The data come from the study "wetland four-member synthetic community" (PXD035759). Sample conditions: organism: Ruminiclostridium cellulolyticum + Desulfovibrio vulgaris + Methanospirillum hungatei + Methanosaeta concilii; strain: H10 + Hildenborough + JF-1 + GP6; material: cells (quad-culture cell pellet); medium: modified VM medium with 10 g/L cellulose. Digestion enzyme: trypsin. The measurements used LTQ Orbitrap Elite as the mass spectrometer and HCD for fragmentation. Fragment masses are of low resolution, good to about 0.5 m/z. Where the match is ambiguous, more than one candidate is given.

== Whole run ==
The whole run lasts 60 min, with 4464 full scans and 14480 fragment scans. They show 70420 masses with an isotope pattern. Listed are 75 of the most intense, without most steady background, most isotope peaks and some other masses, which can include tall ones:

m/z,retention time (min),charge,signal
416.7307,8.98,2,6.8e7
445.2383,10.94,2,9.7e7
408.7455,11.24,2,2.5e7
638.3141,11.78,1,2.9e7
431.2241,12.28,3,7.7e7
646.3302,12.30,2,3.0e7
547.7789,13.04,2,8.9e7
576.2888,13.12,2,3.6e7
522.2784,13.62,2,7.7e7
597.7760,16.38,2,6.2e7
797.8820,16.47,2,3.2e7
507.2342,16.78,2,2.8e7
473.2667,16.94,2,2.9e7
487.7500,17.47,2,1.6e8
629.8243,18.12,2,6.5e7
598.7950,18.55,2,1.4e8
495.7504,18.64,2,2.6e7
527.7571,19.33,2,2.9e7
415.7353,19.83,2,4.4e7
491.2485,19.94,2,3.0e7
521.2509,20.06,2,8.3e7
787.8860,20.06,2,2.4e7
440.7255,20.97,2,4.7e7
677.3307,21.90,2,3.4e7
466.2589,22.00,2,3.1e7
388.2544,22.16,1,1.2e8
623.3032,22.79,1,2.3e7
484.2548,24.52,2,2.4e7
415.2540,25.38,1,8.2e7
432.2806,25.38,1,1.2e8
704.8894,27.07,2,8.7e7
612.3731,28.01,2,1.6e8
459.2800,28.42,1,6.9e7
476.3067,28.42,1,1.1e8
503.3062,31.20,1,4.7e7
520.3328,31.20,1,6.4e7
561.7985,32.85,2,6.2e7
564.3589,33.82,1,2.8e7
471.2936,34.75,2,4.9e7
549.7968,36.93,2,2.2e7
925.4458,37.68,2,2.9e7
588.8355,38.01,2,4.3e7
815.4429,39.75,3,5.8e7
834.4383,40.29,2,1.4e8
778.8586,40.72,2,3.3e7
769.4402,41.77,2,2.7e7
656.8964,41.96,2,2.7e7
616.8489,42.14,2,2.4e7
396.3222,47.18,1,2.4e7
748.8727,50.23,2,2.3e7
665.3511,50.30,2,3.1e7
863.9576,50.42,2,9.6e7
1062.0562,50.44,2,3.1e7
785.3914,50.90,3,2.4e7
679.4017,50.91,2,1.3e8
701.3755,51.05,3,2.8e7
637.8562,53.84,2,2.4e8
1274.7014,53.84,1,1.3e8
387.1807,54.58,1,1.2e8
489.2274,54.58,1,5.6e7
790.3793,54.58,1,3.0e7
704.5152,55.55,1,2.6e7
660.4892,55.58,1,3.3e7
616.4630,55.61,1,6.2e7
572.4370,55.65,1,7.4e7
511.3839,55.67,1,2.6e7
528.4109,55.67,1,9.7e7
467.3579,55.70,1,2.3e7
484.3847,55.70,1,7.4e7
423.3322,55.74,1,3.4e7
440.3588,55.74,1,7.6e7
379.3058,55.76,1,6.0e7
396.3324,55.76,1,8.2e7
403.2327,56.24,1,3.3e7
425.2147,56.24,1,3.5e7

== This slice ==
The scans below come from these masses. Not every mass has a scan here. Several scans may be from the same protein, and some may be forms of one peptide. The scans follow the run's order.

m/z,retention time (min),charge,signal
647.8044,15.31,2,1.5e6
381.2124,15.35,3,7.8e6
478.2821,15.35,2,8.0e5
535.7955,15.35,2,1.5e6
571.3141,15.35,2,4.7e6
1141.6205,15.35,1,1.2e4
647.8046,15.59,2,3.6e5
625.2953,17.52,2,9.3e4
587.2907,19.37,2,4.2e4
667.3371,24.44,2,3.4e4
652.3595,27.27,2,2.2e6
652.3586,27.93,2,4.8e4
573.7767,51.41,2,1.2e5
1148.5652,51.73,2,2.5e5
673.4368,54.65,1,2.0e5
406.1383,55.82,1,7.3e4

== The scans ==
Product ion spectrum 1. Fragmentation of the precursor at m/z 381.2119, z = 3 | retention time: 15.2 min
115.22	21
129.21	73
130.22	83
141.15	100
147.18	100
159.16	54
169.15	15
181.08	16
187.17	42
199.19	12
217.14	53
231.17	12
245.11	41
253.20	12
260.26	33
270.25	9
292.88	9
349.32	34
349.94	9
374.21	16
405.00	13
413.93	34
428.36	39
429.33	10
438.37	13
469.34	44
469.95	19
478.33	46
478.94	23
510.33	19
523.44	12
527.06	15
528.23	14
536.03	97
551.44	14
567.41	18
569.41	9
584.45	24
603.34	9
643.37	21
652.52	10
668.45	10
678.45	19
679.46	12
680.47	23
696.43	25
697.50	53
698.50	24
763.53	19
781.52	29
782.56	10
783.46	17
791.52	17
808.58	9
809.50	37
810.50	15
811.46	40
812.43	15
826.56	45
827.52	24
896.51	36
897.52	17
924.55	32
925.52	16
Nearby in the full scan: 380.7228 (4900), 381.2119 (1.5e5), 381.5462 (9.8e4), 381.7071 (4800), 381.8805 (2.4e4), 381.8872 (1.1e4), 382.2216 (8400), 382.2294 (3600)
Possible peptides: {"ADEELRPALK": "99%"}
Protein: Small ribosomal subunit protein uS9 (rpsI, B8I816)
Fragment ions: {"129.21": "y1-H2O", "147.18": "y1", "159.16": "a2", "169.15": "b2-H2O", "187.17": "b2", "260.26": "y2", "292.88": "y5^2", "349.32": "y6^2", "405.00": "y7-H2O^2", "413.93": "y7^2", "428.36": "y4", "429.33": "y4 13C", "478.33": "y8^2", "536.03": "y9^2", "567.41": "y5-NH3", "584.45": "y5", "680.47": "y6-NH3", "696.43": "b6-H2O", "697.50": "y6", "698.50": "y6 13C", "808.58": "y7-H2O", "811.46": "b7", "812.43": "b7 13C", "826.56": "y7", "827.52": "y7 13C"}

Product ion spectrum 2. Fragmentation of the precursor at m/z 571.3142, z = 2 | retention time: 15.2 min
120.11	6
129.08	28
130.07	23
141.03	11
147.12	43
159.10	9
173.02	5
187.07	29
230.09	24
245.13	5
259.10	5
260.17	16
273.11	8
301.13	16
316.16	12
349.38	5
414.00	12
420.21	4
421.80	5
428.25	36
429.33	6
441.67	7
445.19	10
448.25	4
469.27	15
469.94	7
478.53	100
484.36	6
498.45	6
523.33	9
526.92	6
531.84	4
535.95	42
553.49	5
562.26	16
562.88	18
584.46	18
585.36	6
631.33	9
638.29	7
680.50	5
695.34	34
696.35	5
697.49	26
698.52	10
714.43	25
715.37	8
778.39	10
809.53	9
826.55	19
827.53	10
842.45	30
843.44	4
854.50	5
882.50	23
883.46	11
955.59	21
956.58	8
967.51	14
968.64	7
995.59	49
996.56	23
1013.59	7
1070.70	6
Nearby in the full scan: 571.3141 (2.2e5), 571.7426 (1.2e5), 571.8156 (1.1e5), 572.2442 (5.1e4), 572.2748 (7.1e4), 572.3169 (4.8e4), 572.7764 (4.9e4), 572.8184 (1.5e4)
Same neutral mass as scan 1, at another charge and at about the same time. Recurring here: scan 1's y2, y4, y5, y6, y7, y7^2, y8^2 and y9^2.
Possible peptides: {"ADEELRPALK": "99%"}
Protein: Small ribosomal subunit protein uS9 (rpsI, B8I816)
Fragment ions: {"129.08": "y1-H2O", "147.12": "y1", "159.10": "a2", "187.07": "b2", "260.17": "y2", "316.16": "b3", "414.00": "y7^2", "428.25": "y4", "429.33": "y4 13C", "445.19": "b4", "469.27": "y8-H2O^2", "478.53": "y8^2", "526.92": "y9-H2O^2", "535.95": "y9^2", "562.26": "precursor-H2O^2", "584.46": "y5", "585.36": "y5 13C", "680.50": "y6-NH3", "697.49": "y6", "698.52": "y6 13C", "714.43": "b6", "715.37": "b6 13C", "809.53": "y7-NH3", "826.55": "y7", "827.53": "y7 13C", "854.50": "a8", "882.50": "b8", "883.46": "b8 13C", "955.59": "y8", "956.58": "y8 13C", "967.51": "a9", "995.59": "b9", "996.56": "b9 13C", "1070.70": "y9"}

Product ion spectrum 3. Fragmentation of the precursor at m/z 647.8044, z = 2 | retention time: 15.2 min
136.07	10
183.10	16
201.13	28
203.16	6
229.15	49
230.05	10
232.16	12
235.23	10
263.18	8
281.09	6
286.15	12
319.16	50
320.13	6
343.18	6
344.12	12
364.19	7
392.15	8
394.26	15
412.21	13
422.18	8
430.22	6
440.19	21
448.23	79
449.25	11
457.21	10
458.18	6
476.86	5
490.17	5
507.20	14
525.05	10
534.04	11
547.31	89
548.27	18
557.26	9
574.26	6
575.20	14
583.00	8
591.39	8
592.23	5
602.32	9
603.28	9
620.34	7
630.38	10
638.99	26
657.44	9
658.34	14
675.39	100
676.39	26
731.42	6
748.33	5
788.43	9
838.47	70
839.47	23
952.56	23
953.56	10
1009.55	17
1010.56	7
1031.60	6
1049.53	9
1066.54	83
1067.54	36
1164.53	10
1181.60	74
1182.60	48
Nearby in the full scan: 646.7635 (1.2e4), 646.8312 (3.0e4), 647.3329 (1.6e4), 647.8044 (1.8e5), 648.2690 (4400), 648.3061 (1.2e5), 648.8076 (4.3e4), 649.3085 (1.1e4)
Possible peptides: {"IDGGNYQVESGR": "99%"}
Protein: UPF0251 protein Ccel_0627 (Ccel_0627, B8I784)
Fragment ions: {"136.07": "immonium Y", "201.13": "a2", "229.15": "b2", "232.16": "y2", "286.15": "b3", "319.16": "y3", "343.18": "b4", "430.22": "y4-H2O", "440.19": "b5-NH3", "448.23": "y4", "449.25": "y4 13C", "457.21": "b5", "476.86": "y8^2", "534.04": "y10^2", "547.31": "y5", "548.27": "y5 13C", "591.39": "y11^2", "602.32": "b6-H2O", "620.34": "b6", "638.99": "precursor-H2O^2", "657.44": "y6-H2O", "658.34": "y6-NH3", "675.39": "y6", "676.39": "y6 13C", "731.42": "b7-NH3", "748.33": "b7", "838.47": "y7", "839.47": "y7 13C", "952.56": "y8", "953.56": "y8 13C", "1009.55": "y9", "1010.56": "y9 13C", "1049.53": "y10-NH3", "1066.54": "y10", "1067.54": "y10 13C", "1164.53": "y11-NH3", "1181.60": "y11", "1182.60": "y11 13C"}

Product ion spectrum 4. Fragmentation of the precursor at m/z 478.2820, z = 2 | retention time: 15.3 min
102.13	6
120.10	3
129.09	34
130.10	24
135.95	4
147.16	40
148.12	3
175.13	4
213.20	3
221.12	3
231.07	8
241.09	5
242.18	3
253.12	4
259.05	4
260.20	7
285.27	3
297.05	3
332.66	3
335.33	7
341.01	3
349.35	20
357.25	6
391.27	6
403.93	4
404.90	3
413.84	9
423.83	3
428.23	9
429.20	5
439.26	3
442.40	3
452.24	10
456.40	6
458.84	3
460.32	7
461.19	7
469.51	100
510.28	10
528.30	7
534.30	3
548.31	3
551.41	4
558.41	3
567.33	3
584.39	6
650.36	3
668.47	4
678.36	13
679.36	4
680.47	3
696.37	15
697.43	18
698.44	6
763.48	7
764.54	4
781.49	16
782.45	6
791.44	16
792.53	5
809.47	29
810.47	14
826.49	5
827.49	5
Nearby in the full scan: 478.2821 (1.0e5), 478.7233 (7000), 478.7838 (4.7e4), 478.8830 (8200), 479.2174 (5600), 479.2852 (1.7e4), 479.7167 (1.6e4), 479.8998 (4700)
Compared with scan 2, the neutral mass is about 186.06 Da lighter. The two peak together, so the shorter may have broken off the longer in the ion source. Recurring here: scan 2's y1, y2, y4, y5, y6, y7 and y7^2. Moved by the same mass: scan 2's b4 to 259.05 (b2 here), b6 to 528.30 (b4 here), b8 to 696.37 (b6 here), b9 to 809.47 (b7 here).
Possible peptides: {"EELRPALK": "99%"}
Protein: Small ribosomal subunit protein uS9 (rpsI, B8I816)
Fragment ions: {"102.13": "a1", "129.09": "y1-H2O", "147.16": "y1", "231.07": "a2", "241.09": "b2-H2O", "259.05": "b2", "260.20": "y2", "349.35": "y6^2", "413.84": "y7^2", "428.23": "y4", "469.51": "precursor-H2O^2", "510.28": "b4-H2O", "528.30": "b4", "567.33": "y5-NH3", "584.39": "y5", "678.36": "b6-H2O", "696.37": "b6", "697.43": "y6", "698.44": "y6 13C", "781.49": "a7", "791.44": "b7-H2O", "809.47": "b7", "810.47": "b7 13C", "826.49": "y7"}

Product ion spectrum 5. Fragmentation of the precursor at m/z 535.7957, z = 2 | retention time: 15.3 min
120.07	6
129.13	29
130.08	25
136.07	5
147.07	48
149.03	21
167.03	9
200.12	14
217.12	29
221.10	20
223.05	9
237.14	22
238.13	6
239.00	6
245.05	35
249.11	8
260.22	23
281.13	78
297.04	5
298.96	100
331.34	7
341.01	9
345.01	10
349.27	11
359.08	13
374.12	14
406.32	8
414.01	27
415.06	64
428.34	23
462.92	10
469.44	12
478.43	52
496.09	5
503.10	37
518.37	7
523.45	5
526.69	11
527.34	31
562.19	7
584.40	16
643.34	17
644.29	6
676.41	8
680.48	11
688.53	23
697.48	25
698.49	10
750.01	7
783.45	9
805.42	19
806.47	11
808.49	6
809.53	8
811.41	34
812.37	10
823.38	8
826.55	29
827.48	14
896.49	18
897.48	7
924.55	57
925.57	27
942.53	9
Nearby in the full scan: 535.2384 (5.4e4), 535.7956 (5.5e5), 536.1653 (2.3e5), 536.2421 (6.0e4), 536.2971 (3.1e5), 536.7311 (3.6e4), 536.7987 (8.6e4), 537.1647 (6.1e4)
Against scan 2, this peptide measures about 71.04 Da lighter. The two peak together, so the shorter may have broken off the longer in the ion source. Shared peaks include that scan's y1, y2, y4, y5, y6, y7, y7^2 and y8^2. Shifted by that mass: scan 2's b3 to 245.05 (b2 here), b4 to 374.12 (b3 here), b6 to 643.34 (b5 here), b8 to 811.41 (b7 here), b9 to 924.55 (b8 here).
Possible peptides: {"DEELRPALK": "99%"}
Protein: Small ribosomal subunit protein uS9 (rpsI, B8I816)
Fragment ions: {"129.13": "y1-H2O", "147.07": "y1", "217.12": "a2", "245.05": "b2", "260.22": "y2", "331.34": "y3", "349.27": "y6^2", "374.12": "b3", "406.32": "b7^2", "414.01": "y7^2", "428.34": "y4", "462.92": "b8^2", "478.43": "y8^2", "526.69": "precursor-H2O^2", "584.40": "y5", "643.34": "b5", "644.29": "b5 13C", "680.48": "y6-NH3", "697.48": "y6", "698.49": "y6 13C", "783.45": "a7", "808.49": "y7-H2O", "809.53": "y7-NH3", "811.41": "b7", "812.37": "b7 13C", "826.55": "y7", "827.48": "y7 13C", "896.49": "a8", "924.55": "b8", "925.57": "b8 13C"}

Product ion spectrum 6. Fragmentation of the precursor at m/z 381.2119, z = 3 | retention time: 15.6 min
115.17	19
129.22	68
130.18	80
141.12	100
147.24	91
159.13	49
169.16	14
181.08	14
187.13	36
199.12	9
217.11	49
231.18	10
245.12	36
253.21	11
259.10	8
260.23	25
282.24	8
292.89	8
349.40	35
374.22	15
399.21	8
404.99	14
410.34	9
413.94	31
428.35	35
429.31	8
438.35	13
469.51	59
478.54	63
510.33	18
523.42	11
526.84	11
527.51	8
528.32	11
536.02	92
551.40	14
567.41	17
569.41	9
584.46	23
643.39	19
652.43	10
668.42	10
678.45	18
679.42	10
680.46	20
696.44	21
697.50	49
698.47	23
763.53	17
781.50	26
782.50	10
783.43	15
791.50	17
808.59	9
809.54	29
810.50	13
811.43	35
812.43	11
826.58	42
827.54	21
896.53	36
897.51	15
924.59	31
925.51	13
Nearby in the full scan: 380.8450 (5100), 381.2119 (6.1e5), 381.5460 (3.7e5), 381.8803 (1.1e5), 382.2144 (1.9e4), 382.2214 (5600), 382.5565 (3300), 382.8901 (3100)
The same precursor as scan 1 and at about the same time. Recurring here: that scan's y5, y5^2, y6, y6^2, y7, y7^2, y8^2 and y9^2.
Possible peptides: {"ADEELRPALK": "99%"}
Protein: Small ribosomal subunit protein uS9 (rpsI, B8I816)
Fragment ions: {"129.22": "y1-H2O", "147.24": "y1", "159.13": "a2", "169.16": "b2-H2O", "187.13": "b2", "260.23": "y2", "292.89": "y5^2", "349.40": "y6^2", "404.99": "y7-H2O^2", "410.34": "y4-H2O", "413.94": "y7^2", "428.35": "y4", "429.31": "y4 13C", "478.54": "y8^2", "536.02": "y9^2", "567.41": "y5-NH3", "584.46": "y5", "680.46": "y6-NH3", "697.50": "y6", "698.47": "y6 13C", "808.59": "y7-H2O", "809.54": "y7-NH3", "810.50": "y7-NH3 13C", "811.43": "b7", "812.43": "b7 13C", "826.58": "y7", "827.54": "y7 13C"}

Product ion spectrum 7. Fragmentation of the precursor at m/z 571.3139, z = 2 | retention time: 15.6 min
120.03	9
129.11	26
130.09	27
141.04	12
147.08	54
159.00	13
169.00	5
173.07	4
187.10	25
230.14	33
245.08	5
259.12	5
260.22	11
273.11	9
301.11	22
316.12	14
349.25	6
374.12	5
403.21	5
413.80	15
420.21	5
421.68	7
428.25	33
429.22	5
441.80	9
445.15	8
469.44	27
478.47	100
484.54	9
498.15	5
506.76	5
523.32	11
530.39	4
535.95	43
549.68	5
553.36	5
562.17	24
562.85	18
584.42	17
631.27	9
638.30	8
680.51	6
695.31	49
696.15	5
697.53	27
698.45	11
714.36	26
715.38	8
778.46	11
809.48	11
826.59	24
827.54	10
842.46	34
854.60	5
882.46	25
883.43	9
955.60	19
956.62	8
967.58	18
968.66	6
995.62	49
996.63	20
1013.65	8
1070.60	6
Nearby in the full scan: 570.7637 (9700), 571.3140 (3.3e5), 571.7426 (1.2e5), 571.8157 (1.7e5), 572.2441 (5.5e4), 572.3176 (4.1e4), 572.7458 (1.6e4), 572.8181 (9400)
Same precursor as scan 2 and at about the same time. Shared peaks include scan 2's y5, y6, y7, y7^2, y8, y8^2, y9 and y9^2.
Possible peptides: {"ADEELRPALK": "99%"}
Protein: Small ribosomal subunit protein uS9 (rpsI, B8I816)
Fragment ions: {"129.11": "y1-H2O", "130.09": "y1-NH3", "147.08": "y1", "169.00": "b2-H2O", "187.10": "b2", "260.22": "y2", "316.12": "b3", "413.80": "y7^2", "428.25": "y4", "429.22": "y4 13C", "441.80": "b8^2", "445.15": "b4", "469.44": "y8-H2O^2", "478.47": "y8^2", "535.95": "y9^2", "562.17": "precursor-H2O^2", "584.42": "y5", "680.51": "y6-NH3", "697.53": "y6", "698.45": "y6 13C", "714.36": "b6", "715.38": "b6 13C", "809.48": "y7-NH3", "826.59": "y7", "827.54": "y7 13C", "882.46": "b8", "883.43": "b8 13C", "955.60": "y8", "956.62": "y8 13C", "967.58": "a9", "995.62": "b9", "996.63": "b9 13C", "1070.60": "y9"}

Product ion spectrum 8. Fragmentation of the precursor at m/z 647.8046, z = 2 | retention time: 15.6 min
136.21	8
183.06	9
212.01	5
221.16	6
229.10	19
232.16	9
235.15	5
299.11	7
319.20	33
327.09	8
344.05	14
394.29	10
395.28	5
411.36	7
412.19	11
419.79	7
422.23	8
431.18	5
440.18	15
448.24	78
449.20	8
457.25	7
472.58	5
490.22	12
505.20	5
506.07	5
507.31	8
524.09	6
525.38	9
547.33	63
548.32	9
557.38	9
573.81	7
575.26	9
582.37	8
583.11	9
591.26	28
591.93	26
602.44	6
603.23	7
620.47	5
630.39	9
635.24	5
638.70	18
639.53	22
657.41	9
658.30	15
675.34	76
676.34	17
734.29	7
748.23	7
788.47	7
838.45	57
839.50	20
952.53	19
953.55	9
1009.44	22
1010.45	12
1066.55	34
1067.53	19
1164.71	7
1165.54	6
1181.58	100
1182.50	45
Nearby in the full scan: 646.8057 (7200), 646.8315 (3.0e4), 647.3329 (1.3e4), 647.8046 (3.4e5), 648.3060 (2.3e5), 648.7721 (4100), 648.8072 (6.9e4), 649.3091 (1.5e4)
Same precursor as scan 3 and at about the same time. Shared peaks include that scan's y5, y6, y7, y8, y9, y10, y11 and y11^2.
Possible peptides: {"IDGGNYQVESGR": "99%"}
Protein: UPF0251 protein Ccel_0627 (Ccel_0627, B8I784)
Fragment ions: {"136.21": "immonium Y", "229.10": "b2", "232.16": "y2", "319.20": "y3", "419.79": "y7^2", "431.18": "y4-NH3", "440.18": "b5-NH3", "448.24": "y4", "449.20": "y4 13C", "457.25": "b5", "505.20": "y9^2", "547.33": "y5", "548.32": "y5 13C", "582.37": "y11-H2O^2", "591.26": "y11^2", "602.44": "b6-H2O", "603.23": "b6-NH3", "620.47": "b6", "638.70": "precursor-H2O^2", "657.41": "y6-H2O", "658.30": "y6-NH3", "675.34": "y6", "676.34": "y6 13C", "748.23": "b7", "838.45": "y7", "839.50": "y7 13C", "952.53": "y8", "953.55": "y8 13C", "1009.44": "y9", "1010.45": "y9 13C", "1066.55": "y10", "1067.53": "y10 13C", "1181.58": "y11", "1182.50": "y11 13C"}

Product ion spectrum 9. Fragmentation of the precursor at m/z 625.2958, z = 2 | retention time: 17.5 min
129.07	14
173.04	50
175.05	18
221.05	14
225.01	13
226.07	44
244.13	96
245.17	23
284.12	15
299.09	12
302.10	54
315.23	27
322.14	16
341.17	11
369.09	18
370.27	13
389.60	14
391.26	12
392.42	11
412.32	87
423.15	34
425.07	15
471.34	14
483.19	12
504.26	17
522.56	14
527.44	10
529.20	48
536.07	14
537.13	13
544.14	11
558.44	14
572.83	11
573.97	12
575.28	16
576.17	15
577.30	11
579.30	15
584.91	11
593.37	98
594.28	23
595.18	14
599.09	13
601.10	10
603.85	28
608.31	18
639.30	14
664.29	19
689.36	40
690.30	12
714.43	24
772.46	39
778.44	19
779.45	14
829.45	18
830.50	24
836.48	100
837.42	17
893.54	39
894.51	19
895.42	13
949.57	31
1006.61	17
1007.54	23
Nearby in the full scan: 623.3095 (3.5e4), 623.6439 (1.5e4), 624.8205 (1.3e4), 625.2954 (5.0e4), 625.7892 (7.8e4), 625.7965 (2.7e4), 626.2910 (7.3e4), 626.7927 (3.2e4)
Possible peptides: {"ENLDNAGLTM(ox)R": "99%"}
Protein: AMP-dependent synthetase and ligase (Ccel_0896, B8I8N5)
Fragment ions: {"175.05": "y1", "226.07": "b2-H2O", "244.13": "b2", "322.14": "y2", "423.15": "y3", "593.37": "y5", "594.28": "y5 13C", "639.30": "b6-H2O", "664.29": "y6", "714.43": "b7", "778.44": "y7", "893.54": "y8", "894.51": "y8 13C", "1006.61": "y9"}

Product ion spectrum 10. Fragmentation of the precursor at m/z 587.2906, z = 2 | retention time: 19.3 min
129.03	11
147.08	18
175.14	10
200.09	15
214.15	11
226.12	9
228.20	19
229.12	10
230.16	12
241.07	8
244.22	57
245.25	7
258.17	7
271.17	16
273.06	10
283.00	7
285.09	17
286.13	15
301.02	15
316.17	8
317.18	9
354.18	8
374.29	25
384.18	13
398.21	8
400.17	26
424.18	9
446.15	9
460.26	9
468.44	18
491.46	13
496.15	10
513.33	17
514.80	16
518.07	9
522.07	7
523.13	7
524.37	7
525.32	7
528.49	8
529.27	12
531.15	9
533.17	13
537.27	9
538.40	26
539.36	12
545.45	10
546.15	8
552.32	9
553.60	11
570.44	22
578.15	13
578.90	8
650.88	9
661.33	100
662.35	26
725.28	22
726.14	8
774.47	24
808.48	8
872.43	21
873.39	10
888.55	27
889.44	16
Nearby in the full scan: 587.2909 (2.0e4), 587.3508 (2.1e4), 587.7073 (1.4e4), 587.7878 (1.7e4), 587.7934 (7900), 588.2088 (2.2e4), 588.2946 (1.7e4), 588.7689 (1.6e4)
Possible peptides: {"DGINIGASSDPK": "99%"}
Protein: Flagellar biosynthetic protein FliP (fliP, B8I3N8)
Fragment ions: {"147.08": "y1", "226.12": "y2-H2O", "244.22": "y2", "258.17": "a3", "400.17": "b4", "446.15": "y4", "496.15": "b5-NH3", "513.33": "b5", "533.17": "y5", "552.32": "b6-H2O", "570.44": "b6", "661.33": "y7", "662.35": "y7 13C", "774.47": "y8", "888.55": "y9", "889.44": "y9 13C"}

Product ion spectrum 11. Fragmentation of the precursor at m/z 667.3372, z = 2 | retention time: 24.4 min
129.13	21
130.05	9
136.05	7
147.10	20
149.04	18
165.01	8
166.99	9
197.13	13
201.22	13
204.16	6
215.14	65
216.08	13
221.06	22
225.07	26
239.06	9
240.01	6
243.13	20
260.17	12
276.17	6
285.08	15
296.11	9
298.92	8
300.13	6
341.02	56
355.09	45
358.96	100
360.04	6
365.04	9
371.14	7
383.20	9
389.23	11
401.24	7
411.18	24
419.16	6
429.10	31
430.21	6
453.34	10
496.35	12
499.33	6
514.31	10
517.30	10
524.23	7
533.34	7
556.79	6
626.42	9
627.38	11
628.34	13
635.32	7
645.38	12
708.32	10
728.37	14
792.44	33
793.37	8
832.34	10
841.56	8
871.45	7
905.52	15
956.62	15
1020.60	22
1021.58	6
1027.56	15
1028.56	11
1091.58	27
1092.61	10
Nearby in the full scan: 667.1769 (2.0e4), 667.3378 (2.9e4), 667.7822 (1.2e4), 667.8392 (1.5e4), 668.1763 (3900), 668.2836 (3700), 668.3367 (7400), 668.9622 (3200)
Possible peptides: {"ELADIM(ox)QQEIK": "99%"}
Protein: AMP-dependent synthetase and ligase (Ccel_0896, B8I8N5)
Fragment ions: {"129.13": "y1-H2O", "147.10": "y1", "215.14": "a2", "225.07": "b2-H2O", "243.13": "b2", "260.17": "y2", "296.11": "b3-H2O", "389.23": "y3", "401.24": "a4", "411.18": "b4-H2O", "429.10": "b4", "430.21": "b4 13C", "453.34": "y7^2", "499.33": "y4-H2O", "514.31": "a5", "517.30": "y4", "524.23": "b5-H2O", "627.38": "y5-H2O", "628.34": "y5-NH3", "645.38": "y5", "792.44": "y6", "793.37": "y6 13C", "905.52": "y7", "1020.60": "y8", "1021.58": "y8 13C", "1091.58": "y9", "1092.61": "y9 13C"}

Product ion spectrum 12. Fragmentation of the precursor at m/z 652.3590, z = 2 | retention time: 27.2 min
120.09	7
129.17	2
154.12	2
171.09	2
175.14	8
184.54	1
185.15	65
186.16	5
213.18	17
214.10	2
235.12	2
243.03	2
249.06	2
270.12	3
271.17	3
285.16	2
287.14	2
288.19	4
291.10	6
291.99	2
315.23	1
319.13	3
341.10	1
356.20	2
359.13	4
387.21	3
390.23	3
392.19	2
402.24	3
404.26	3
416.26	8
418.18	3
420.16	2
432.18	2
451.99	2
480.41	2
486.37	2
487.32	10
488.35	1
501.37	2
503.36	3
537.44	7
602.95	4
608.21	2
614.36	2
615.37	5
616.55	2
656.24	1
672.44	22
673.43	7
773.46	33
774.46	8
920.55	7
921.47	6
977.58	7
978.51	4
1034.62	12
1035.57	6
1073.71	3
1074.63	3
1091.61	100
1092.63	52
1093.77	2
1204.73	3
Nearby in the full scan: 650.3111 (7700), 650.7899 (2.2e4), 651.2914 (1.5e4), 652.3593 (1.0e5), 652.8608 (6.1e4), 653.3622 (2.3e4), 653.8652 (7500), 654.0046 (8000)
Possible peptides: {"VIGGGFTGQAGAIR": "99%"}
Protein: Small ribosomal subunit protein uS9 (rpsI, B8I816)
Fragment ions: {"120.09": "immonium F", "175.14": "y1", "185.15": "a2", "213.18": "b2", "271.17": "y2-NH3", "288.19": "y2", "356.20": "a5", "359.13": "y3", "387.21": "y8^2", "416.26": "y4", "487.32": "y5", "488.35": "y5 13C", "503.36": "a6", "602.95": "y13^2", "614.36": "b7-H2O", "615.37": "y6", "616.55": "y6 13C", "672.44": "y7", "673.43": "y7 13C", "773.46": "y8", "774.46": "y8 13C", "920.55": "y9", "977.58": "y10", "978.51": "y10 13C", "1034.62": "y11", "1035.57": "y11 13C", "1073.71": "y12-H2O", "1091.61": "y12", "1092.63": "y12 13C", "1204.73": "y13"}

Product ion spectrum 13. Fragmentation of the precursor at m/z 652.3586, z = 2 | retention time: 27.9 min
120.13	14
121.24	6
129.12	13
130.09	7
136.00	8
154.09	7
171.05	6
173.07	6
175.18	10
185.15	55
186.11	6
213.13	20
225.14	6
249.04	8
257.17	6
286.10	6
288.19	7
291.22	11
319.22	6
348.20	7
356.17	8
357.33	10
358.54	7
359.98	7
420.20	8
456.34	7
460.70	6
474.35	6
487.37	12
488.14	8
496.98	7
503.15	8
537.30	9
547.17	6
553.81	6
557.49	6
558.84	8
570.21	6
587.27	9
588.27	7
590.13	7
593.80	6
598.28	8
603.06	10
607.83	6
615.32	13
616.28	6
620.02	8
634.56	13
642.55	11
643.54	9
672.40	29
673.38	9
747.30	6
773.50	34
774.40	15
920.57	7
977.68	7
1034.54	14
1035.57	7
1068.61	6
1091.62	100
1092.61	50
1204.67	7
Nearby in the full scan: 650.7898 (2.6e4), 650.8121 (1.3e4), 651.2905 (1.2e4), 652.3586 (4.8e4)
Same precursor as scan 12. Shared peaks include that scan's y7, y8, y9, y10, y11, y12, y13 and y13^2.
Possible peptides: {"VIGGGFTGQAGAIR": "99%"}
Protein: Small ribosomal subunit protein uS9 (rpsI, B8I816)
Fragment ions: {"120.13": "immonium F", "175.18": "y1", "185.15": "a2", "213.13": "b2", "288.19": "y2", "356.17": "a5", "460.70": "y9^2", "487.37": "y5", "537.30": "y12-H2O^2", "598.28": "y6-NH3", "603.06": "y13^2", "615.32": "y6", "616.28": "y6 13C", "672.40": "y7", "673.38": "y7 13C", "773.50": "y8", "774.40": "y8 13C", "920.57": "y9", "977.68": "y10", "1034.54": "y11", "1035.57": "y11 13C", "1091.62": "y12", "1092.61": "y12 13C", "1204.67": "y13"}

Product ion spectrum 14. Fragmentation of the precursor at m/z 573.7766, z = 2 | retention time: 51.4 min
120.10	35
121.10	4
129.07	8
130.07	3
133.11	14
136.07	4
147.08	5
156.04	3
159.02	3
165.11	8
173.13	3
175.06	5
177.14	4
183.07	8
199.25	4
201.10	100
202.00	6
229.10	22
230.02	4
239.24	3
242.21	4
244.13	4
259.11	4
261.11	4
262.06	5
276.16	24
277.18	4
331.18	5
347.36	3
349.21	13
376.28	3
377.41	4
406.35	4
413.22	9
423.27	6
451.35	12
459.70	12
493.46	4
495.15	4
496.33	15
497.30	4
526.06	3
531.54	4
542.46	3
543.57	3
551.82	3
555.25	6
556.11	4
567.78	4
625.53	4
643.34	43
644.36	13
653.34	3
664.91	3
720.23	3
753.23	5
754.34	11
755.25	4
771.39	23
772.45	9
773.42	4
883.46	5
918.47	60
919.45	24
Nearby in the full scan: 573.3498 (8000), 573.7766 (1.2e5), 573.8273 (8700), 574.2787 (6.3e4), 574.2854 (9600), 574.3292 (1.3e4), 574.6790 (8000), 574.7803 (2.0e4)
Possible peptides: {"DIFQFFSDK": "99%"}
Protein: SNF2-related protein (Ccel_3458, B8I283)
Fragment ions: {"120.10": "immonium F", "147.08": "y1", "201.10": "a2", "229.10": "b2", "244.13": "y2-H2O", "331.18": "y3-H2O", "349.21": "y3", "376.28": "b3", "459.70": "y7^2", "496.33": "y4", "497.30": "y4 13C", "643.34": "y5", "644.36": "y5 13C", "754.34": "y6-NH3", "755.25": "y6-NH3 13C", "771.39": "y6", "772.45": "y6 13C", "918.47": "y7", "919.45": "y7 13C"}

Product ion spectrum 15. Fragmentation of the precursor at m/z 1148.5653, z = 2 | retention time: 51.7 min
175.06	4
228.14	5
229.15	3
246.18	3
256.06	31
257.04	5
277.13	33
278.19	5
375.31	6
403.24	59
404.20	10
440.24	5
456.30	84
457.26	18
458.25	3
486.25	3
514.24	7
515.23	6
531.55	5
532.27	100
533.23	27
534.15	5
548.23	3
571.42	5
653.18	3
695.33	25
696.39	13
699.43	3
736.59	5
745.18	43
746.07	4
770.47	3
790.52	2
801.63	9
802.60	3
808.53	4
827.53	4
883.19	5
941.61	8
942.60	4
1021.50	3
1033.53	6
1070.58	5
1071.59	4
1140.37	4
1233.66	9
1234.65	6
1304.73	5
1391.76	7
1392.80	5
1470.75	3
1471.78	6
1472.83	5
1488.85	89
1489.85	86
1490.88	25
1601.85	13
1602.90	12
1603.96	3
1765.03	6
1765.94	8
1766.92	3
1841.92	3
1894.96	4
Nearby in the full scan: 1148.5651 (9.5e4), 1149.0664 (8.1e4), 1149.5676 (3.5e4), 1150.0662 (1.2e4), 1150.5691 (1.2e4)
Possible peptides: unknown

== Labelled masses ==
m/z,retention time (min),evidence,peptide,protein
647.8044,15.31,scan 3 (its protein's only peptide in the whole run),IDGGNYQVESGR,Ccel_0627 (rests on one peptide)
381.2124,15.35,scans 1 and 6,ADEELRPALK,rpsI
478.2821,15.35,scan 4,EELRPALK,rpsI
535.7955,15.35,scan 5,DEELRPALK,rpsI
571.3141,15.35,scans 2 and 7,ADEELRPALK,rpsI
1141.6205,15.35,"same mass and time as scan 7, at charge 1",ADEELRPALK,rpsI
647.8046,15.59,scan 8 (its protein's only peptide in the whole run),IDGGNYQVESGR,Ccel_0627 (rests on one peptide)
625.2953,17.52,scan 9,ENLDNAGLTM(ox)R,AMP-dependent synthetase and ligase (B8I8N5)
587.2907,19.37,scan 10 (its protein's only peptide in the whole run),DGINIGASSDPK,fliP (rests on one peptide)
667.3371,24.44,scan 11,ELADIM(ox)QQEIK,AMP-dependent synthetase and ligase (B8I8N5)
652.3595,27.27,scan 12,VIGGGFTGQAGAIR,rpsI
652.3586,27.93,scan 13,VIGGGFTGQAGAIR,rpsI
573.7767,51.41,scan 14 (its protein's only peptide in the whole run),DIFQFFSDK,SNF2-related protein (B8I283) (rests on one peptide)
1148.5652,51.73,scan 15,unlabelled,-
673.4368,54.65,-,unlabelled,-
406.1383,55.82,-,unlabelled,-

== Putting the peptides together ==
- Scans 1, 2, 4, 5, 6, 7, 12 and 13: 4 peptides of Small ribosomal subunit protein uS9 (rpsI, B8I816). These scans cover residues 67-80 and 90-99 of its 130 residues.
- Scans 9 and 11: 2 peptides of AMP-dependent synthetase and ligase (Ccel_0896, B8I8N5). These scans cover residues 538-548 and 589-599 of its 606 residues.